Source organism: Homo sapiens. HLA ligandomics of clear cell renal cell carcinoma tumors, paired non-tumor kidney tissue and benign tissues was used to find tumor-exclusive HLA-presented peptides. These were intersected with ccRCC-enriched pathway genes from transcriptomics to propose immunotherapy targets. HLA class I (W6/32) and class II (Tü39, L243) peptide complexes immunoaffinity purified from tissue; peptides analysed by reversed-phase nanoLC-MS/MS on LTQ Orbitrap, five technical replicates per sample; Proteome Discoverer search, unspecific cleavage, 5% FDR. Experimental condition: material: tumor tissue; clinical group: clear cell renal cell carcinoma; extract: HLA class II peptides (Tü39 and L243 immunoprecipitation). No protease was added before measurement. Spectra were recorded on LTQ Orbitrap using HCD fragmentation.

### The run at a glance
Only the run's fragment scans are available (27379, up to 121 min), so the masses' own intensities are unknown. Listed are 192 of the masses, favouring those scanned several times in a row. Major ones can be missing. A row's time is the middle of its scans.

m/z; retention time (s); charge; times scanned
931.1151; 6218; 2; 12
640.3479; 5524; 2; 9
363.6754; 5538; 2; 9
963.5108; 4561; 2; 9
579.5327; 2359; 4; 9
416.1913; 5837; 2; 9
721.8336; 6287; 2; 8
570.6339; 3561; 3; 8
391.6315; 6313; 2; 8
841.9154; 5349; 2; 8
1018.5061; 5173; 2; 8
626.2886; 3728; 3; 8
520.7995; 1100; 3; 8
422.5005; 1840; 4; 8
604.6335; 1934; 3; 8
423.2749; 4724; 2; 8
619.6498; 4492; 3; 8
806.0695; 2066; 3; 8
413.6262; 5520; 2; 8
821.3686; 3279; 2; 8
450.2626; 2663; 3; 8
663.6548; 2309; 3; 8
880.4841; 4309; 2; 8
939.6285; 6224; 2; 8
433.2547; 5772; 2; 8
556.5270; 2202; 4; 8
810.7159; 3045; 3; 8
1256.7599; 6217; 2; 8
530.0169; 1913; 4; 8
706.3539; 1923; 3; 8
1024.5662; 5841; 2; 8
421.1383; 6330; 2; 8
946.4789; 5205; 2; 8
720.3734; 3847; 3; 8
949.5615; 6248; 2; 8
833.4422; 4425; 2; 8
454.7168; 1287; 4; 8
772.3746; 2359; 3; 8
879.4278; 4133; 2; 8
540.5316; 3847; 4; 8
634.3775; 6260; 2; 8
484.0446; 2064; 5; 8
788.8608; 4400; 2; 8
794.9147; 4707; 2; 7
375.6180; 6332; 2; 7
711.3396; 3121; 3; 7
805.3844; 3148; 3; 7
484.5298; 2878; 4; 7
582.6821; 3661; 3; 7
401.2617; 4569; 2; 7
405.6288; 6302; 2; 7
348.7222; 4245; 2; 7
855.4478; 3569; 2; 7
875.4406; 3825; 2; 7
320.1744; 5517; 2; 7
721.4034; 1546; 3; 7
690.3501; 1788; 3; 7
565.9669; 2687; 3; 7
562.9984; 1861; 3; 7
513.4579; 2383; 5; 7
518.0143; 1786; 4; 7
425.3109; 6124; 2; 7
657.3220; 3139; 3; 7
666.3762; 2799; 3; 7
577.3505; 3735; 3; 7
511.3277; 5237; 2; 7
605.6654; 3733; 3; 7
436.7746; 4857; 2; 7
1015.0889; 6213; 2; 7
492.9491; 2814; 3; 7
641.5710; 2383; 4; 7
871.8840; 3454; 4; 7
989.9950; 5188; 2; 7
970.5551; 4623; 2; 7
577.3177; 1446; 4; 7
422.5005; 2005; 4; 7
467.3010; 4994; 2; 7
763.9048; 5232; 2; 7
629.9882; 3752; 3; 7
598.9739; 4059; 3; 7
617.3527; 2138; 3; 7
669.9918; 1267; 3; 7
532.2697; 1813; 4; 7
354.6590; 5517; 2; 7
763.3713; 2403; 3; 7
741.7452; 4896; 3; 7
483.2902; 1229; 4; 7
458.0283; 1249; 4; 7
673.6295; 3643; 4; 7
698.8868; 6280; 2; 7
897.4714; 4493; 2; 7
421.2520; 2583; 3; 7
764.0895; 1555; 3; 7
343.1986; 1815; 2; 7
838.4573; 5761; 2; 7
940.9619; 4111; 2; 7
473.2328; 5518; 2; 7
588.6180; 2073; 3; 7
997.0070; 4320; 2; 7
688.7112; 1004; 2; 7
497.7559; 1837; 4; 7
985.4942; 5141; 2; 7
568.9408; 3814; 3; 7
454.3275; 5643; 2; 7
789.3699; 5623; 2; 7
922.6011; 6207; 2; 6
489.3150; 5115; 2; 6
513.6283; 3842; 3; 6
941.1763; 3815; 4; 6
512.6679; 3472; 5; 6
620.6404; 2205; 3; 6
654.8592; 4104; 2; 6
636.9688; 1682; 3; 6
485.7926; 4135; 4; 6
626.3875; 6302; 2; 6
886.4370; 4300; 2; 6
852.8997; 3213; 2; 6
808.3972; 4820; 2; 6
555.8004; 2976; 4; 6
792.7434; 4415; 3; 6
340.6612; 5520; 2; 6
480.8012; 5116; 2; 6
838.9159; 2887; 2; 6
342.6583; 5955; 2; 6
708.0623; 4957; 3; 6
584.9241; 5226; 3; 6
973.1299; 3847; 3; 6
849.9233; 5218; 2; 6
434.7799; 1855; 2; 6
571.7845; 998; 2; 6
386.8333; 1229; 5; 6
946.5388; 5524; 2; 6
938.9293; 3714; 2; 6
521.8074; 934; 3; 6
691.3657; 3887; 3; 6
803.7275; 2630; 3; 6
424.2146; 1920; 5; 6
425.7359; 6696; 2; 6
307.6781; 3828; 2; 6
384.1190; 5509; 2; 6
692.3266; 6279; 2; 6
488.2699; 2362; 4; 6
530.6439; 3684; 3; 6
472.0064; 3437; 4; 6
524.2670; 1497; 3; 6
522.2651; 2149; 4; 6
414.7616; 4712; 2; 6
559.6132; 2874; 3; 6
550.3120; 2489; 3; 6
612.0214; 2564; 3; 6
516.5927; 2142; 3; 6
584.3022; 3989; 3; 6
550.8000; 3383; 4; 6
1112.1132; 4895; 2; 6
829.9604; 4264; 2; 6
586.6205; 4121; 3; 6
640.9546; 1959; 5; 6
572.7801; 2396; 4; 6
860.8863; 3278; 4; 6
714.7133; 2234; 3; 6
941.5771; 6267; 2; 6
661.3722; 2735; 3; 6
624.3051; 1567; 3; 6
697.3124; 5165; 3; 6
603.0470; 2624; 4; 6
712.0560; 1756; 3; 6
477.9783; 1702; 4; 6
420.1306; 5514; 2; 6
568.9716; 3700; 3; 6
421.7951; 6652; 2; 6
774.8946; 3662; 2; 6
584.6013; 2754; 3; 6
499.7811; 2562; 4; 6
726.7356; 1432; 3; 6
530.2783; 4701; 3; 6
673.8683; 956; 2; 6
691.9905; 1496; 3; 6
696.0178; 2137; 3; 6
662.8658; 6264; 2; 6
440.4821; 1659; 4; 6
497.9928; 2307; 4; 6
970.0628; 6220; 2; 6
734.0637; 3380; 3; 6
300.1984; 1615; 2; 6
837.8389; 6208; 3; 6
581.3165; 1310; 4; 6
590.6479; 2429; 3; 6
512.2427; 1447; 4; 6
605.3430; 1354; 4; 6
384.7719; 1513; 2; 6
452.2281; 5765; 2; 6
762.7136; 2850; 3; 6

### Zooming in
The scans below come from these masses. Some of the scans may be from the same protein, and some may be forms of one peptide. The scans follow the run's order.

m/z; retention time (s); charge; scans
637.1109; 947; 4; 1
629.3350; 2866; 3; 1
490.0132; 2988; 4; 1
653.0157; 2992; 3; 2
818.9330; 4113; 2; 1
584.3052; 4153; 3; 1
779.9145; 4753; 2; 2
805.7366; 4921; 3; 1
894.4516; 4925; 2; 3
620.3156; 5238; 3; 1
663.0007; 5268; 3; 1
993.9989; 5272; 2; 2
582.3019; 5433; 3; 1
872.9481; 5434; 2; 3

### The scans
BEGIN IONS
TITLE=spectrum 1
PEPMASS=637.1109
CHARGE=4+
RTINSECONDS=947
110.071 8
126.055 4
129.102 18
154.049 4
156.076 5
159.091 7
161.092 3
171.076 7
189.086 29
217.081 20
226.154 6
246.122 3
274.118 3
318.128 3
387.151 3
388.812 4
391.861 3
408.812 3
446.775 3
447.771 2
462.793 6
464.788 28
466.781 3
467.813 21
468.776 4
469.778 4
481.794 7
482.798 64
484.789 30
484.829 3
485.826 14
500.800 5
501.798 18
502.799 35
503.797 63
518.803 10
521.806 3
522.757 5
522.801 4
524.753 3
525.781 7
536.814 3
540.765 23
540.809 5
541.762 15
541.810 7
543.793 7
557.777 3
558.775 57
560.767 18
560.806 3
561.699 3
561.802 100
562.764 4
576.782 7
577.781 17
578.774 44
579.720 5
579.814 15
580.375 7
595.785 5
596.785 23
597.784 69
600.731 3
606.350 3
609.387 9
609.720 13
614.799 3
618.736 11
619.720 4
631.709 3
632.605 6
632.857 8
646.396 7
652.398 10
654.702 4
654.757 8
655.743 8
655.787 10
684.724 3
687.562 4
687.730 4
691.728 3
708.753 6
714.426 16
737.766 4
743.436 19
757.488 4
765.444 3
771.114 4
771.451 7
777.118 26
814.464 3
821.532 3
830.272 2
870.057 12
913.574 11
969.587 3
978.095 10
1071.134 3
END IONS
Peak annotations: 757.488 y12++, 821.532 y13++, 870.057 y14++, 580.375 y14+++, 913.574 y15++, 609.387 y15+++, 978.095 y16++, 652.398 y16+++, 714.426 y17+++, 743.436 y18+++, 777.118 y19+++, 217.081 b2+, 318.128 b3+, 969.587 y16-NH3++, 387.151 b4-H2O+, 189.086 a2+, 632.605 p-H2O++++, 632.857 p-NH3++++, 159.091 immonium W, 609.720 y15+++ iso1
Call: SETSWESPKQIKKKKKARRET
Probability correct: 90%
Competing matches: nothing close
From: Protein LYRIC (MTDH, Q86UE4)

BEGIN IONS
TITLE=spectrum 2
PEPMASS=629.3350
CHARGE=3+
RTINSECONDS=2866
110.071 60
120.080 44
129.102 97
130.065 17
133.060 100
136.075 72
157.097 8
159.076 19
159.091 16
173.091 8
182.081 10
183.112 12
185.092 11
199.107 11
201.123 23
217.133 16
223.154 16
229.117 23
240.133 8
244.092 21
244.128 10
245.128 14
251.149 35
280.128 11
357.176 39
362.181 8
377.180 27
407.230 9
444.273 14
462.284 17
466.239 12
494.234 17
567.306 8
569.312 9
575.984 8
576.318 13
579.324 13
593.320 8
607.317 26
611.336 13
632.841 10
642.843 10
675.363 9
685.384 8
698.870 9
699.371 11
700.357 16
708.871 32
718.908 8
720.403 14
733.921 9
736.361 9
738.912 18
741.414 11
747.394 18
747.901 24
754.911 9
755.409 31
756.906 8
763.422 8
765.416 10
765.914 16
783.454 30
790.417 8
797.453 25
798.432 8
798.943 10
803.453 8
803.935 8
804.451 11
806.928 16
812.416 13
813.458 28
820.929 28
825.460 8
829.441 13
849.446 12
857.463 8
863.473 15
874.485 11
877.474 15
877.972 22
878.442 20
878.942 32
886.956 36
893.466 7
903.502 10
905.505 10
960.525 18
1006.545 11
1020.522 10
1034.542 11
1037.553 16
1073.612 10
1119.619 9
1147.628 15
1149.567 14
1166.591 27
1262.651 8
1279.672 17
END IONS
Peak annotations: 133.060 y1+, 280.128 y2+, 377.180 y3+, 803.453 y7+, 874.485 y8+, 1037.553 y9+, 1166.591 y10+, 1279.672 y11+, 708.871 y12++, 765.416 y13++, 829.441 y14++, 886.956 y15++, 229.117 b2+, 357.176 b3+, 607.317 b5+, 720.403 b6+, 849.446 b7+, 755.409 b13++, 803.935 b14++, 877.474 b15++, 857.463 y8-NH3+, 1020.522 y9-NH3+, 1149.567 y10-NH3+, 1262.651 y11-NH3+, 700.357 y12-NH3++, 756.906 y13-NH3++, 820.929 y14-NH3++, 878.442 y15-NH3++, 201.123 a2+, 579.324 a5+, 217.133 int(PF-CO), 223.154 int(LH-CO), 240.133 int(AAP), 244.092 int(DQ), 245.128 int(PF), 251.149 int(LH), 494.234 int(DQLH), 110.071 immonium H, 120.080 immonium F, 136.075 immonium Y, 765.914 y13++ iso1, 877.972 b15++ iso1, 878.942 y15-NH3++ iso1
Call: IDQLHLEYAKRAAPFN
Probability correct: 99%
Competing matches: nothing close
From: Alpha-actinin-4 (ACTN4, O43707)

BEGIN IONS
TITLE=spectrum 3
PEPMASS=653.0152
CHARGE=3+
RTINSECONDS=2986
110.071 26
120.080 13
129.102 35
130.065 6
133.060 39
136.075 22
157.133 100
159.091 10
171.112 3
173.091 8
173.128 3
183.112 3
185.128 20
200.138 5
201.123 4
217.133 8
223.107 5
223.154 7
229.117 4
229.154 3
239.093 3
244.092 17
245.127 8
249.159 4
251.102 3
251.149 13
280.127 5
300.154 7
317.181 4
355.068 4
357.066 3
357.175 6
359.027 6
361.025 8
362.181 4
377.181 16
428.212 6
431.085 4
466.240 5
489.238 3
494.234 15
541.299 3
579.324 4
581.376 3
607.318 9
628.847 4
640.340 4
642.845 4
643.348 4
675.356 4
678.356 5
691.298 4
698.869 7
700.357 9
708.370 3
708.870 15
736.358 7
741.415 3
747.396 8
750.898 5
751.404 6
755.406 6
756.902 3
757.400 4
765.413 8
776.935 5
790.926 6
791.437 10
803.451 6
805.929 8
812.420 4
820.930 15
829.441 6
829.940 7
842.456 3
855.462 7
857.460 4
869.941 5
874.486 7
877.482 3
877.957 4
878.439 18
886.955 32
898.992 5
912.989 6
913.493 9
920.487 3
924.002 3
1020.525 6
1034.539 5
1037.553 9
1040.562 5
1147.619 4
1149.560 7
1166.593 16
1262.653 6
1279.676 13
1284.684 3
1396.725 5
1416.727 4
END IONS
Relative to scan 2, the neutral mass is about 71.04 Da heavier. Recurring here: that scan's y8+, y9+, y10+, y11+, y12++, y13++, y14++ and y15++. Shifted by that mass: scan 2's b2+ to 300.154 (b3+ here), b3+ to 428.212 (b4+ here), b5+ to 678.356 (b6+ here), b6+ to 791.437 (b7+ here), b7+ to 920.487 (b8+ here).
Peak annotations: 133.060 y1+, 280.127 y2+, 377.181 y3+, 675.356 y6+, 803.451 y7+, 874.486 y8+, 1037.553 y9+, 1166.593 y10+, 1279.676 y11+, 640.340 y11++, 1416.727 y12+, 708.870 y12++, 765.413 y13++, 829.441 y14++, 886.955 y15++, 185.128 b2+, 300.154 b3+, 428.212 b4+, 541.299 b5+, 678.356 b6+, 791.437 b7+, 920.487 b8+, 755.406 b13++, 790.926 b14++, 912.989 b16++, 857.460 y8-NH3+, 1020.525 y9-NH3+, 1149.560 y10-NH3+, 1262.653 y11-NH3+, 700.357 y12-NH3++, 756.902 y13-NH3++, 820.930 y14-NH3++, 877.957 y15-H2O++, 878.439 y15-NH3++, 157.133 a2+, 200.138 int(AK), 201.123 int(ID-CO), 217.133 int(PF-CO), 223.154 int(LH-CO), 229.117 int(ID), 244.092 int(DQ), 245.127 int(PF), 251.149 int(LH), 357.175 int(IDQ), 494.234 int(DQLH), 110.071 immonium H, 120.080 immonium F, 136.075 immonium Y, 757.400 y13-NH3++ iso1, 829.940 y14++ iso1, 913.493 b16++ iso1
Call: AIDQLHLEYAKRAAPFN
Probability correct: 99%
Competing matches: nothing close
From: Alpha-actinin-4 (ACTN4, O43707)

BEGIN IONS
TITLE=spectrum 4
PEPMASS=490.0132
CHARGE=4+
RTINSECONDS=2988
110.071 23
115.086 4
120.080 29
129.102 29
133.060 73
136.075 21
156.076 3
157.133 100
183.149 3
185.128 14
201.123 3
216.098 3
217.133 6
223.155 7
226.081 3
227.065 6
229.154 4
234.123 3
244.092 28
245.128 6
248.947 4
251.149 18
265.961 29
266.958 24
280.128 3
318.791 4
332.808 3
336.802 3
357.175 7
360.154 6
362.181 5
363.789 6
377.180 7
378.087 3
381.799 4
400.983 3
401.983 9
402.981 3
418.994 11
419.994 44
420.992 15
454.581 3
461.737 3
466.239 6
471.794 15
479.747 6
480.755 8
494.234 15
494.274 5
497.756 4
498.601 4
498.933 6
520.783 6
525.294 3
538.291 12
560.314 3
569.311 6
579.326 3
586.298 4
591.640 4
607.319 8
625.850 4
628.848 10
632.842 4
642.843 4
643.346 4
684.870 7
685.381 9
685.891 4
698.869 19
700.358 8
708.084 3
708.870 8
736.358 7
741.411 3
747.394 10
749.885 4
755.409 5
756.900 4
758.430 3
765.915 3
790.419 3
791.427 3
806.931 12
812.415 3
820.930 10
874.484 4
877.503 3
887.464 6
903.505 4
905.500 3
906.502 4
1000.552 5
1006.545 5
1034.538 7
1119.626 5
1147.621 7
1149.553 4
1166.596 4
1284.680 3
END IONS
Same neutral mass as scan 3, in a different charge state and at about the same time. Shared peaks include that scan's b2+, b13++, y1+, y2+, y3+, y8+, y10+ and y12++.
Peak annotations: 133.060 y1+, 280.128 y2+, 377.180 y3+, 874.484 y8+, 1166.596 y10+, 708.870 y12++, 591.640 y15+++, 185.128 b2+, 755.409 b13++, 360.154 y3-NH3+, 700.358 y12-NH3++, 756.900 y13-NH3++, 820.930 y14-NH3++, 157.133 a2+, 357.175 int(IDQ), 494.234 int(DQLH), 110.071 immonium H, 120.080 immonium F, 136.075 immonium Y
Call: AIDQLHLEYAKRAAPFN
Probability correct: 99%
Competing matches: nothing close
From: Alpha-actinin-4 (ACTN4, O43707)

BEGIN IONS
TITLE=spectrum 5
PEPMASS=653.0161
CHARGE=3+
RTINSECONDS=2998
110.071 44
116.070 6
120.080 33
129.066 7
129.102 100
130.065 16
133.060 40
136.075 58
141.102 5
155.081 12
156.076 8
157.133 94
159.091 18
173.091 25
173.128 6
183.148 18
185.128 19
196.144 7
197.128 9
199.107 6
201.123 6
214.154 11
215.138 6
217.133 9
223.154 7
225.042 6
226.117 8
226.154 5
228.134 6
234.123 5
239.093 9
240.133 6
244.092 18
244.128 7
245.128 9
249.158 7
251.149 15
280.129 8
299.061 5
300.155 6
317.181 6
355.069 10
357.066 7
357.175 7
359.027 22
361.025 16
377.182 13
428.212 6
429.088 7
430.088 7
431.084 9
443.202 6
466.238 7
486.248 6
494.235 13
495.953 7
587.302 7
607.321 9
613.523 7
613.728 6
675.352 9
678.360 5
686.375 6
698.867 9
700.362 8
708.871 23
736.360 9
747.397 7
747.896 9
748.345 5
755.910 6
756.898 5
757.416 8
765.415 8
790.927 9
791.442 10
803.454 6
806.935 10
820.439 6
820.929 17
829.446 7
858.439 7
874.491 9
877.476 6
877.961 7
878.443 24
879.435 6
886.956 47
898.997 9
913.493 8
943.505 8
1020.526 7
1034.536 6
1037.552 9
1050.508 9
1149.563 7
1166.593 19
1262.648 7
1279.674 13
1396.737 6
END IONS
Same precursor as scan 3 and at about the same time. Recurring here: scan 3's y8+, y9+, y10+, y11+, y12++, y13++, y14++ and y15++.
Peak annotations: 133.060 y1+, 280.129 y2+, 377.182 y3+, 675.352 y6+, 803.454 y7+, 874.491 y8+, 1037.552 y9+, 1166.593 y10+, 1279.674 y11+, 708.871 y12++, 765.415 y13++, 829.446 y14++, 886.956 y15++, 943.505 y16++, 185.128 b2+, 300.155 b3+, 428.212 b4+, 678.360 b6+, 791.442 b7+, 790.927 b14++, 1020.526 y9-NH3+, 1149.563 y10-NH3+, 1262.648 y11-NH3+, 700.362 y12-NH3++, 756.898 y13-NH3++, 820.439 y14-H2O++, 820.929 y14-NH3++, 877.961 y15-H2O++, 878.443 y15-NH3++, 157.133 a2+, 217.133 int(PF-CO), 223.154 int(LH-CO), 240.133 int(AAP), 244.092 int(DQ), 245.128 int(PF), 251.149 int(LH), 357.175 int(IDQ), 494.235 int(DQLH), 110.071 immonium H, 120.080 immonium F, 136.075 immonium Y
Call: AIDQLHLEYAKRAAPFN
Probability correct: 99%
Competing matches: nothing close
From: Alpha-actinin-4 (ACTN4, O43707)

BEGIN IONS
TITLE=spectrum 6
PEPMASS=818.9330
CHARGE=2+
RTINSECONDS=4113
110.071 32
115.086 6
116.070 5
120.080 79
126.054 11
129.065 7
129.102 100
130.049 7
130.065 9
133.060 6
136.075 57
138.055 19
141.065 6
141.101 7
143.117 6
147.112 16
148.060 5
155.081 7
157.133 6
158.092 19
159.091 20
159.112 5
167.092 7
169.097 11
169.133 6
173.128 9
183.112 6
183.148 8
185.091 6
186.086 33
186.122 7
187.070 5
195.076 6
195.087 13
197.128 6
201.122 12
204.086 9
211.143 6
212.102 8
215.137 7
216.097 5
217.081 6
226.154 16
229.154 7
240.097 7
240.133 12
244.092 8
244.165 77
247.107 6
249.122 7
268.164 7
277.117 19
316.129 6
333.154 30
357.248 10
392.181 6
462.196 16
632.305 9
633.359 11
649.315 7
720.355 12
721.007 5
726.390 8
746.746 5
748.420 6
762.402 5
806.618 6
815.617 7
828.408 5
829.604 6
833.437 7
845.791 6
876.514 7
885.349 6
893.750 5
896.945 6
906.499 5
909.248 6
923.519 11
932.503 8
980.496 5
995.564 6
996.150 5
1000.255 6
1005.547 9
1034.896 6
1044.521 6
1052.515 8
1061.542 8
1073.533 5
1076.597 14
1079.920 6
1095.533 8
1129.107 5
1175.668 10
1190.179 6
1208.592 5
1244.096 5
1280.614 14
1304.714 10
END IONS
Peak annotations: 147.112 y1+, 244.165 y2+, 357.248 y3+, 748.420 y6+, 876.514 y7+, 1005.547 y8+, 1076.597 y9+, 1175.668 y10+, 1304.714 y11+, 726.390 y12++, 186.086 b2+, 333.154 b3+, 462.196 b4+, 632.305 b6+, 1280.614 b11+, 129.102 y1-H2O+, 226.154 y2-H2O+, 316.129 b3-NH3+, 158.092 a2+, 392.181 int(YLD), 120.080 immonium F, 136.075 immonium Y
Call: NAFEVAEKYLDIPK
Probability correct: 99%
Competing matches: nothing close
From: Alpha-actinin-4 (ACTN4, O43707)

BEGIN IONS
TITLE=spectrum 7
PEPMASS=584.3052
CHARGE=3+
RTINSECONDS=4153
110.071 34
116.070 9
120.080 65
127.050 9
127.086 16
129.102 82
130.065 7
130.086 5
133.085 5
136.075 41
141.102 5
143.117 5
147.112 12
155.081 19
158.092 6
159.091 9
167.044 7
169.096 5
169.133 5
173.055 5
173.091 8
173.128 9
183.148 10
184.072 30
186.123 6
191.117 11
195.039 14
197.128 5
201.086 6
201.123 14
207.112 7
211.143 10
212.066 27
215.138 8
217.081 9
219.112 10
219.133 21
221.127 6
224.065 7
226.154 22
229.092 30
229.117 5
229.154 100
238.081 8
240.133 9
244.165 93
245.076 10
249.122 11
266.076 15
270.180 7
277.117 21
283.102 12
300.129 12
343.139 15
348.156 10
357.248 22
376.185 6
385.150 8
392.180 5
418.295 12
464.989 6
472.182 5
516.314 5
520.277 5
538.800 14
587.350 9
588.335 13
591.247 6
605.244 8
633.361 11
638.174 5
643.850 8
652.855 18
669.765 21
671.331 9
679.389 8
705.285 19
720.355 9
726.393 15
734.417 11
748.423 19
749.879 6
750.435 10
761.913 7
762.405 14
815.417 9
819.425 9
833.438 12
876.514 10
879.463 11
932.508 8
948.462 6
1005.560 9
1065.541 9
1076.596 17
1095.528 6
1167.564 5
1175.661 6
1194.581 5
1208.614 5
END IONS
Compared with scan 6, the neutral mass is about 114.04 Da heavier. Recurring here: scan 6's y2+, y3+, y6+, y7+, y8+, y9+, y10+ and y12++. Moved by the same mass: scan 6's b2+ to 300.129 (b3+ here).
Peak annotations: 147.112 y1+, 244.165 y2+, 357.248 y3+, 748.423 y6+, 876.514 y7+, 1005.560 y8+, 1076.596 y9+, 538.800 y9++, 1175.661 y10+, 588.335 y10++, 652.855 y11++, 726.393 y12++, 761.913 y13++, 229.092 b2+, 300.129 b3+, 129.102 y1-H2O+, 130.086 y1-NH3+, 226.154 y2-H2O+, 643.850 y11-H2O++, 212.066 b2-NH3+, 283.102 b3-NH3+, 348.156 int(AFE), 376.185 int(FEV), 392.180 int(YLD), 520.277 int(KYLD), 120.080 immonium F, 136.075 immonium Y
Call: NNAFEVAEKYLDIPK
Probability correct: 99%
Competing matches: nothing close
From: Alpha-actinin-4 (ACTN4, O43707)

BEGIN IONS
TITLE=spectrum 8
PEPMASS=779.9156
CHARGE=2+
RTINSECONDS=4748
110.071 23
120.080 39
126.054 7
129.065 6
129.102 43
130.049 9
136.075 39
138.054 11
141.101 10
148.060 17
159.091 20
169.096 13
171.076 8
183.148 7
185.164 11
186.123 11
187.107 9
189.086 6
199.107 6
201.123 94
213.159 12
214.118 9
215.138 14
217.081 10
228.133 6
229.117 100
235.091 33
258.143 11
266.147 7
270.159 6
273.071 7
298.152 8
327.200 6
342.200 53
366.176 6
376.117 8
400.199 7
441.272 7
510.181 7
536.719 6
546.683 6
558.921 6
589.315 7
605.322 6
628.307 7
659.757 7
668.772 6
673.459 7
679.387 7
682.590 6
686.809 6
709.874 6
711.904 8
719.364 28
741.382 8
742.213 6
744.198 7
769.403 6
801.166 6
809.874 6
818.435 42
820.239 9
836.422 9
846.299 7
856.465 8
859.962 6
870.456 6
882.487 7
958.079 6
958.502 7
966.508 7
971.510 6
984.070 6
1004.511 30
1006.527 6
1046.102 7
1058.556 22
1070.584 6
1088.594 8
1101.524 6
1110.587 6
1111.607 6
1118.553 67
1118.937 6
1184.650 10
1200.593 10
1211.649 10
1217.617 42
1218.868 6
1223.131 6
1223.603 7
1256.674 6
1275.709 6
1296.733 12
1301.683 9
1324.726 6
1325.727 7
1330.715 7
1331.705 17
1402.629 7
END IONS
Peak annotations: 148.060 y1+, 235.091 y2+, 605.322 y5+, 719.364 y6+, 818.435 y7+, 1004.511 y8+, 1118.553 y9+, 1217.617 y10+, 1330.715 y11+, 229.117 b2+, 342.200 b3+, 441.272 b4+, 741.382 b6+, 1211.649 b10+, 1324.726 b11+, 130.049 y1-H2O+, 217.081 y2-H2O+, 1101.524 y9-NH3+, 1200.593 y10-NH3+, 201.123 a2+, 1296.733 a11+, 185.164 int(IV-CO), 186.123 int(VN-CO), 213.159 int(IV), 214.118 int(VN), 215.138 int(TL), 327.200 int(IVN), 400.199 int(VNW), 159.091 immonium W, 1325.727 b11+ iso1
Call: DIIVNWVNRTLSE
Probability correct: 99%
Competing matches: nothing close
From: Plastin-3 (PLS3, P13797)

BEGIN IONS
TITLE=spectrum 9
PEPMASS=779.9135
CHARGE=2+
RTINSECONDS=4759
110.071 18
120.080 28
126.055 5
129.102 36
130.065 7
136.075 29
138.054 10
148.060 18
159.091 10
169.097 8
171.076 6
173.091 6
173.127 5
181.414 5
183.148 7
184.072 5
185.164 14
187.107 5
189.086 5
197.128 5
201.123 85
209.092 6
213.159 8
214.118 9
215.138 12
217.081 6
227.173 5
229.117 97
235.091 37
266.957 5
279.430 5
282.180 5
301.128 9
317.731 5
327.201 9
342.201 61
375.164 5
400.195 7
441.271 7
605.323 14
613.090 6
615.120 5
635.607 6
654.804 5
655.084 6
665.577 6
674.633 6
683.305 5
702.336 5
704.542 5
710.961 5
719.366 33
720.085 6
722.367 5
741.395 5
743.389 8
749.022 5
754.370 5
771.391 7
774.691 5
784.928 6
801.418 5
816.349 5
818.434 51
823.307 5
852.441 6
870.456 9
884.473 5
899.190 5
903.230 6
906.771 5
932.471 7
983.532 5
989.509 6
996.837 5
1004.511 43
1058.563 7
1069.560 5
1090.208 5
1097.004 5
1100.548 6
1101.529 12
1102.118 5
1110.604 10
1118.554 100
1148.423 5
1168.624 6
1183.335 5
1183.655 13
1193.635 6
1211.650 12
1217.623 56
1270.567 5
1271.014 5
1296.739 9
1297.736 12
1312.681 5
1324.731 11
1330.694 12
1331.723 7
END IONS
The same precursor as scan 8 and at about the same time. Shared peaks include scan 8's y2+, y5+, y6+, y7+, y8+, y9+, y10+ and y11+.
Peak annotations: 148.060 y1+, 235.091 y2+, 605.323 y5+, 719.366 y6+, 818.434 y7+, 1004.511 y8+, 1118.554 y9+, 1217.623 y10+, 1330.694 y11+, 229.117 b2+, 342.201 b3+, 441.271 b4+, 741.395 b6+, 1110.604 b9+, 1211.650 b10+, 1324.731 b11+, 217.081 y2-H2O+, 702.336 y6-NH3+, 1100.548 y9-H2O+, 1101.529 y9-NH3+, 1193.635 b10-H2O+, 201.123 a2+, 1183.655 a10+, 1296.739 a11+, 771.391 p-NH3++, 185.164 int(IV-CO), 197.128 int(TL-H2O), 213.159 int(IV), 214.118 int(VN), 215.138 int(TL), 227.173 int(II), 301.128 int(NW), 327.201 int(IVN), 400.195 int(VNW), 159.091 immonium W, 1297.736 a11+ iso1
Call: DIIVNWVNRTLSE
Probability correct: 99%
Competing matches: nothing close
From: Plastin-3 (PLS3, P13797)

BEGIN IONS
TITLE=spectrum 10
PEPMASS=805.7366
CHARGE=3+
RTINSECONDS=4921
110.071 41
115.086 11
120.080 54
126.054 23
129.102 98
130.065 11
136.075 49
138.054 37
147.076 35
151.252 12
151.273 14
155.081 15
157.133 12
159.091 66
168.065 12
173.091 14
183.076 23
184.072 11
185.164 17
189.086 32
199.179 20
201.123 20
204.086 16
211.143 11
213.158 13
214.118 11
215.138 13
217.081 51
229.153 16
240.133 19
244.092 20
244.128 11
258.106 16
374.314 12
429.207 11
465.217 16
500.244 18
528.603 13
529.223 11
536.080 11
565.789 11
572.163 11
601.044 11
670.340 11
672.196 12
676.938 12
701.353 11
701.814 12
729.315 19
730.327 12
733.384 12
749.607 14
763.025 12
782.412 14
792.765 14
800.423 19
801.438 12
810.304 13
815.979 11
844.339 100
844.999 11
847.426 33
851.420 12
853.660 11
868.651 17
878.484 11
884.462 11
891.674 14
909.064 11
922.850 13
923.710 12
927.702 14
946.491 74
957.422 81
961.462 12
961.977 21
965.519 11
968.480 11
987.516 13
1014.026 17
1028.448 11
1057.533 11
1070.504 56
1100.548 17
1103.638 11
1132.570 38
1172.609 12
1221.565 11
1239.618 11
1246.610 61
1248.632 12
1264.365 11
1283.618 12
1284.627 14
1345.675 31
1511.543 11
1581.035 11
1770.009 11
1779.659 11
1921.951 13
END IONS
Peak annotations: 147.076 y2+, 733.384 y7+, 847.426 y8+, 946.491 y9+, 1132.570 y10+, 1246.610 y11+, 1345.675 y12+, 429.207 b4+, 500.244 b5+, 729.315 b7+, 844.339 b8+, 957.422 b9+, 1070.504 b10+, 1283.618 b12+, 258.106 y3-H2O+, 1921.951 b17-H2O+, 159.091 immonium W, 1284.627 b12+ iso1
Call: DGQKANDDIIVNWVNRTLSEAG
Probability correct: 99%
Competing matches: nothing close
From: Plastin-3 (PLS3, P13797)

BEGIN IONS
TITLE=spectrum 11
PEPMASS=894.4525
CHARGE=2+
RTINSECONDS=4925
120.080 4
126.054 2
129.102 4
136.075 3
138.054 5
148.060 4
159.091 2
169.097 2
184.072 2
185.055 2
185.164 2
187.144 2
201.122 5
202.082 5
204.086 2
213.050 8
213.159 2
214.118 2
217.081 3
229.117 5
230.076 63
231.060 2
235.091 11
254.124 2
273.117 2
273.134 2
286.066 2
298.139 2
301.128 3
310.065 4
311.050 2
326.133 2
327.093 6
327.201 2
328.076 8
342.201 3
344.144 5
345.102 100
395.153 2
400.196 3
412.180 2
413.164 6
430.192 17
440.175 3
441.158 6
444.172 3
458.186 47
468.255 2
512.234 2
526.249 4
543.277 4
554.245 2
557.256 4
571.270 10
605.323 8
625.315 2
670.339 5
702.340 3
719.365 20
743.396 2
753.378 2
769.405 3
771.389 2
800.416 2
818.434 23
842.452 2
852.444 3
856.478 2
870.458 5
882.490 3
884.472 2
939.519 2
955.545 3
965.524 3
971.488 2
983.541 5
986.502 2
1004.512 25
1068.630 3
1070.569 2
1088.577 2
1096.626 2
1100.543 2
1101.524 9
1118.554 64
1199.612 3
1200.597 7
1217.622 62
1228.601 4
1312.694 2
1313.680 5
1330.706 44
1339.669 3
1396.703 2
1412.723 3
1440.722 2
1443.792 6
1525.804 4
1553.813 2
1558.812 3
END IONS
Relative to scan 8, this peptide measures about 229.07 Da heavier. Shared peaks include that scan's y2+, y5+, y6+, y7+, y8+, y9+, y10+ and y11+. Moved by the same mass: that scan's b2+ to 458.186 (b4+ here), b3+ to 571.270 (b5+ here), b4+ to 670.339 (b6+ here), b10+ to 1440.722 (b12+ here), b11+ to 1553.813 (b13+ here).
Peak annotations: 148.060 y1+, 235.091 y2+, 605.323 y5+, 719.365 y6+, 818.434 y7+, 1004.512 y8+, 1118.554 y9+, 1217.622 y10+, 1330.706 y11+, 1443.792 y12+, 1558.812 y13+, 230.076 b2+, 345.102 b3+, 458.186 b4+, 571.270 b5+, 670.339 b6+, 1339.669 b11+, 1440.722 b12+, 1553.813 b13+, 217.081 y2-H2O+, 702.340 y6-NH3+, 800.416 y7-H2O+, 986.502 y8-H2O+, 1100.543 y9-H2O+, 1101.524 y9-NH3+, 1199.612 y10-H2O+, 1200.597 y10-NH3+, 1312.694 y11-H2O+, 1313.680 y11-NH3+, 213.050 b2-NH3+, 327.093 b3-H2O+, 328.076 b3-NH3+, 440.175 b4-H2O+, 441.158 b4-NH3+, 554.245 b5-NH3+, 202.082 a2+, 430.192 a4+, 543.277 a5+, 1412.723 a12+, 1525.804 a13+, 185.164 int(IV-CO), 201.122 int(LS), 213.159 int(IV), 214.118 int(VN), 229.117 int(DI), 231.060 int(DD), 273.134 int(NW-CO), 301.128 int(NW), 327.201 int(IVN), 342.201 int(DII), 344.144 int(DDI), 400.196 int(VNW), 159.091 immonium W
Call: NDDIIVNWVNRTLSE
Probability correct: 99%
Competing matches: nothing close
From: Plastin-3 (PLS3, P13797)

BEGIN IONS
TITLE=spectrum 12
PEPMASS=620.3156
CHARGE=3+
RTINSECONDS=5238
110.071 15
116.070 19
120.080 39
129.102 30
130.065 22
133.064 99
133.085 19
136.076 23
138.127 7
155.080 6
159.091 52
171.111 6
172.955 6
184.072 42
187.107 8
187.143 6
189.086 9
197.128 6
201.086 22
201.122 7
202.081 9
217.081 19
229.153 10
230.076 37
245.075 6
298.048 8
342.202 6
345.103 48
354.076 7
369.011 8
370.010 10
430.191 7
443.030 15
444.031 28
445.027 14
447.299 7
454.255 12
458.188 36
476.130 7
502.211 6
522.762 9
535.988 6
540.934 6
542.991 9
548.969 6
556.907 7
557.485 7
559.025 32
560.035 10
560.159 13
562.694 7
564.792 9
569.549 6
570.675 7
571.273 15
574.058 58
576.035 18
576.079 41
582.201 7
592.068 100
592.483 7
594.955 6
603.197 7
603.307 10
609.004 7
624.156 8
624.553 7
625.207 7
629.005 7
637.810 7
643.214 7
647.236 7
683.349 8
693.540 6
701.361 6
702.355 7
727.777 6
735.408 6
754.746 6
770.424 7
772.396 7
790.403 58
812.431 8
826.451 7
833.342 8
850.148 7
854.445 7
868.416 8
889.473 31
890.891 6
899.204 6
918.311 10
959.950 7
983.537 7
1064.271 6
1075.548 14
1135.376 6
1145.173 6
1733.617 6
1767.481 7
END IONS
Relative to scan 11, this peptide measures about 71.03 Da heavier. Shared peaks include that scan's b2+, b3+, b4+ and b5+. Moved by the same mass: that scan's y6+ to 790.403 (y7+ here), y7+ to 889.473 (y8+ here), y8+ to 1075.548 (y9+ here).
Peak annotations: 790.403 y7+, 889.473 y8+, 1075.548 y9+, 230.076 b2+, 345.103 b3+, 458.188 b4+, 571.273 b5+, 201.086 y2-H2O+, 772.396 y7-H2O+, 202.081 a2+, 430.191 a4+, 342.202 int(DII), 159.091 immonium W
Call: NDDIIVNWVNRTLSEA
Probability correct: 90%
Competing matches: nothing close
From: Plastin-3 (PLS3, P13797)

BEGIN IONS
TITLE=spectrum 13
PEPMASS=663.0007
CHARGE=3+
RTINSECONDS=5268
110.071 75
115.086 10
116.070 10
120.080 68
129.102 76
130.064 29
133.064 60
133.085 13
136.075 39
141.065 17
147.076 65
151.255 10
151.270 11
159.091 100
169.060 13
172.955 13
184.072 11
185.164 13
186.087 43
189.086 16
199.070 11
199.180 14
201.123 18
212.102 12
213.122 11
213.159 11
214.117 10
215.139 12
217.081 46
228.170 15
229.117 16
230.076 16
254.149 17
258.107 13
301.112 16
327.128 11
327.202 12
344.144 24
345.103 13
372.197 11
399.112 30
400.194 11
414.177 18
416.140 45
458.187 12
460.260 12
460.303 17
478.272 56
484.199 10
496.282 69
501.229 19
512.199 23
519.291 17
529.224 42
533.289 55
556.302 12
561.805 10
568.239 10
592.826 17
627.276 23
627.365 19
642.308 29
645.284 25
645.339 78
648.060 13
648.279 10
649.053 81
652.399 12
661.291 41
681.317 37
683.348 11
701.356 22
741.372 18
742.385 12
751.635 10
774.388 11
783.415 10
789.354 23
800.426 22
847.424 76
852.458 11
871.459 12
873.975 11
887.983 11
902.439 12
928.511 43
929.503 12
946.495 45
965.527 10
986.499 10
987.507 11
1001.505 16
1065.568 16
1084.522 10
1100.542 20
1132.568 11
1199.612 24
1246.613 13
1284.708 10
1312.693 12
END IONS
Relative to scan 10, the neutral mass is about 428.21 Da lighter. The peaks in common include that scan's y2+, y8+, y9+, y10+ and y11+. Moved by the same mass: that scan's b7+ to 301.112 (b3+ here), b8+ to 416.140 (b4+ here), b9+ to 529.224 (b5+ here), b10+ to 642.308 (b6+ here).
Peak annotations: 147.076 y2+, 847.424 y8+, 946.495 y9+, 1132.568 y10+, 1246.613 y11+, 186.087 b2+, 301.112 b3+, 416.140 b4+, 529.224 b5+, 642.308 b6+, 741.372 b7+, 258.107 y3-H2O+, 169.060 b2-NH3+, 399.112 b4-NH3+, 512.199 b5-NH3+, 501.229 a5+, 327.202 int(IVN), 344.144 int(DDI), 345.103 int(NDD), 372.197 int(NRT), 400.194 int(VNW), 458.187 int(NDDI), 159.091 immonium W
Call: ANDDIIVNWVNRTLSEAG
Probability correct: 99%
Competing matches: nothing close
From: Plastin-3 (PLS3, P13797)

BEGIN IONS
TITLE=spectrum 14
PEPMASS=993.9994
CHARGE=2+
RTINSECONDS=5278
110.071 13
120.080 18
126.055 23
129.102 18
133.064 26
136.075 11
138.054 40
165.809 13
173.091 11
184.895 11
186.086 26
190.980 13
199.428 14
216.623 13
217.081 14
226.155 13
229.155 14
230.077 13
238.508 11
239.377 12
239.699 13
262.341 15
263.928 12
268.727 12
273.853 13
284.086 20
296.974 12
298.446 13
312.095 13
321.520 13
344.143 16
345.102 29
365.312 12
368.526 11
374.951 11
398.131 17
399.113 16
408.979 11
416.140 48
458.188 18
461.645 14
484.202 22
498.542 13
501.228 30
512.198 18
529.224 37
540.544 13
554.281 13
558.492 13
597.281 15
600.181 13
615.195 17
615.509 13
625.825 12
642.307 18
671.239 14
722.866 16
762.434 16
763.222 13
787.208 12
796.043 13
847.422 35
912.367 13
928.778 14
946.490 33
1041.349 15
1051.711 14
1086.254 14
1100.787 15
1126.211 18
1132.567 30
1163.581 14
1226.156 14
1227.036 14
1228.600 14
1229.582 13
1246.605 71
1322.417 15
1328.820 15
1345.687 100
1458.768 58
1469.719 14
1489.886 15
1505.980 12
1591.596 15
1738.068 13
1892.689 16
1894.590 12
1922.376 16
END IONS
Same neutral mass as scan 13, at another charge and at about the same time. Shared peaks include scan 13's b2+, b4+, b5+, b6+, y8+, y9+, y10+ and y11+.
Peak annotations: 847.422 y8+, 946.490 y9+, 1132.567 y10+, 1246.605 y11+, 1345.687 y12+, 1458.768 y13+, 186.086 b2+, 416.140 b4+, 529.224 b5+, 642.307 b6+, 1228.600 y11-H2O+, 1229.582 y11-NH3+, 284.086 b3-NH3+, 398.131 b4-H2O+, 399.113 b4-NH3+, 512.198 b5-NH3+, 501.228 a5+, 344.143 int(DDI), 345.102 int(NDD), 458.188 int(NDDI)
Call: ANDDIIVNWVNRTLSEAG
Probability correct: 90%
Competing matches: nothing close
From: Plastin-3 (PLS3, P13797)

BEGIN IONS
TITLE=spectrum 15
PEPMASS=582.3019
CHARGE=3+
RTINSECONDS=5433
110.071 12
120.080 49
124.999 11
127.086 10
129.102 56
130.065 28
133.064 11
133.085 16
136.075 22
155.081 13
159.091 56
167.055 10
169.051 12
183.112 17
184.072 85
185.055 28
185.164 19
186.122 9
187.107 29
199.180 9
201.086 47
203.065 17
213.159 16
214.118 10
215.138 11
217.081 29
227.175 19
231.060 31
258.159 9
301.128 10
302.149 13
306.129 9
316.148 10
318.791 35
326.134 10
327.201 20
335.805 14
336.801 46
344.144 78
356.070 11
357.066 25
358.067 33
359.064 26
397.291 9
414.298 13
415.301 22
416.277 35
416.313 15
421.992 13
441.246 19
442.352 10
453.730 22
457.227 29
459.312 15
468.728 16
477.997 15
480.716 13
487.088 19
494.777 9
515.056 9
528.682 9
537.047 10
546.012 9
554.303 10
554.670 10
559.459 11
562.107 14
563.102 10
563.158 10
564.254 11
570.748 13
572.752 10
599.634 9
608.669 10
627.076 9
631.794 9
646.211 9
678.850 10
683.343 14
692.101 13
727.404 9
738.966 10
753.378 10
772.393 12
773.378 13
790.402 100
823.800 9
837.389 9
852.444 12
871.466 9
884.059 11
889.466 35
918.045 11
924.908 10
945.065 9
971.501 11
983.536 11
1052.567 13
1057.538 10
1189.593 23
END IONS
Relative to scan 12, this peptide measures about 114.04 Da lighter. The peaks in common include scan 12's y7+ and y8+. Moved by the same mass: scan 12's b3+ to 231.060 (b2+ here), b4+ to 344.144 (b3+ here), b5+ to 457.227 (b4+ here).
Peak annotations: 306.129 y3+, 790.402 y7+, 889.466 y8+, 1189.593 y10+, 231.060 b2+, 344.144 b3+, 457.227 b4+, 201.086 y2-H2O+, 772.393 y7-H2O+, 773.378 y7-NH3+, 871.466 y8-H2O+, 1057.538 y9-H2O+, 326.134 b3-H2O+, 203.065 a2+, 316.148 a3+, 327.201 int(IVN), 159.091 immonium W
Call: DDIIVNWVNRTLSEA
Probability correct: 99%
Competing matches: nothing close
From: Plastin-3 (PLS3, P13797)

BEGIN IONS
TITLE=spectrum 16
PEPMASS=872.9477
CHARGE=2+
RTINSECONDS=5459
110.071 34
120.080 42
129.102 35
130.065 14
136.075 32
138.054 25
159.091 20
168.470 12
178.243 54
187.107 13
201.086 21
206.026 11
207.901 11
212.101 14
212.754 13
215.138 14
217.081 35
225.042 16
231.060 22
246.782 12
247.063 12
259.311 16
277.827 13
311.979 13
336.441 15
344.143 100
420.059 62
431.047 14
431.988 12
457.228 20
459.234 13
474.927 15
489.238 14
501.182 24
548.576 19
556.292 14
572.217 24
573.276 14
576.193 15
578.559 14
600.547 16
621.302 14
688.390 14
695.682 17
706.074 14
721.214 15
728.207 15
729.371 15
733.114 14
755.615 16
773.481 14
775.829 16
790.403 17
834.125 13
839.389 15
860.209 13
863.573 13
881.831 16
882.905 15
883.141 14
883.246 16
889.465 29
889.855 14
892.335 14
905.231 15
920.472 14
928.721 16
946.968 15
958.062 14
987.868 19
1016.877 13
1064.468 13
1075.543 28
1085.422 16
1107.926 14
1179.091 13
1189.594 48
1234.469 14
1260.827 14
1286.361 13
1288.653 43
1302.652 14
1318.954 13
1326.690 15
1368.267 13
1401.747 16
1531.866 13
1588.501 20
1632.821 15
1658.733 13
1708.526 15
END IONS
The same neutral mass as scan 15, at another charge and at about the same time. The peaks in common include that scan's b2+, b3+, b4+, y7+, y8+ and y10+.
Peak annotations: 790.403 y7+, 889.465 y8+, 1075.543 y9+, 1189.594 y10+, 1288.653 y11+, 1401.747 y12+, 231.060 b2+, 344.143 b3+, 457.228 b4+, 556.292 b5+, 1326.690 b11+, 201.086 y2-H2O+, 839.389 b7-NH3+, 159.091 immonium W
Call: DDIIVNWVNRTLSEA
Probability correct: 99%
Competing matches: nothing close
From: Plastin-3 (PLS3, P13797)

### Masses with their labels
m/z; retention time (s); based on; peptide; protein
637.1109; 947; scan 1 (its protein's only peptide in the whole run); SETSWESPKQIKKKKKARRET; MTDH (rests on one peptide)
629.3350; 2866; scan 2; IDQLHLEYAKRAAPFN; ACTN4
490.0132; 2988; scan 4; AIDQLHLEYAKRAAPFN; ACTN4
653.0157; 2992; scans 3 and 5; AIDQLHLEYAKRAAPFN; ACTN4
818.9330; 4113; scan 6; NAFEVAEKYLDIPK; ACTN4
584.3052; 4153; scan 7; NNAFEVAEKYLDIPK; ACTN4
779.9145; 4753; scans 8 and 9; DIIVNWVNRTLSE; PLS3
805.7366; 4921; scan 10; DGQKANDDIIVNWVNRTLSEAG; PLS3
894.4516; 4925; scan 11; NDDIIVNWVNRTLSE; PLS3
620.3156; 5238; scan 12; NDDIIVNWVNRTLSEA; PLS3
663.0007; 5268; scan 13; ANDDIIVNWVNRTLSEAG; PLS3
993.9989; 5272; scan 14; ANDDIIVNWVNRTLSEAG; PLS3
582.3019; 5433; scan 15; DDIIVNWVNRTLSEA; PLS3
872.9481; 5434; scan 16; DDIIVNWVNRTLSEA; PLS3

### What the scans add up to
- Scans 2, 3, 4, 5, 6 and 7: 4 peptides of Alpha-actinin-4 (ACTN4, O43707). These scans cover residues 225-239 and 525-541 of its 911 residues.
- Scans 8, 9, 10, 11, 12, 13, 14, 15 and 16: 6 peptides of Plastin-3 (PLS3, P13797). These scans cover residues 515-536 of its 630 residues.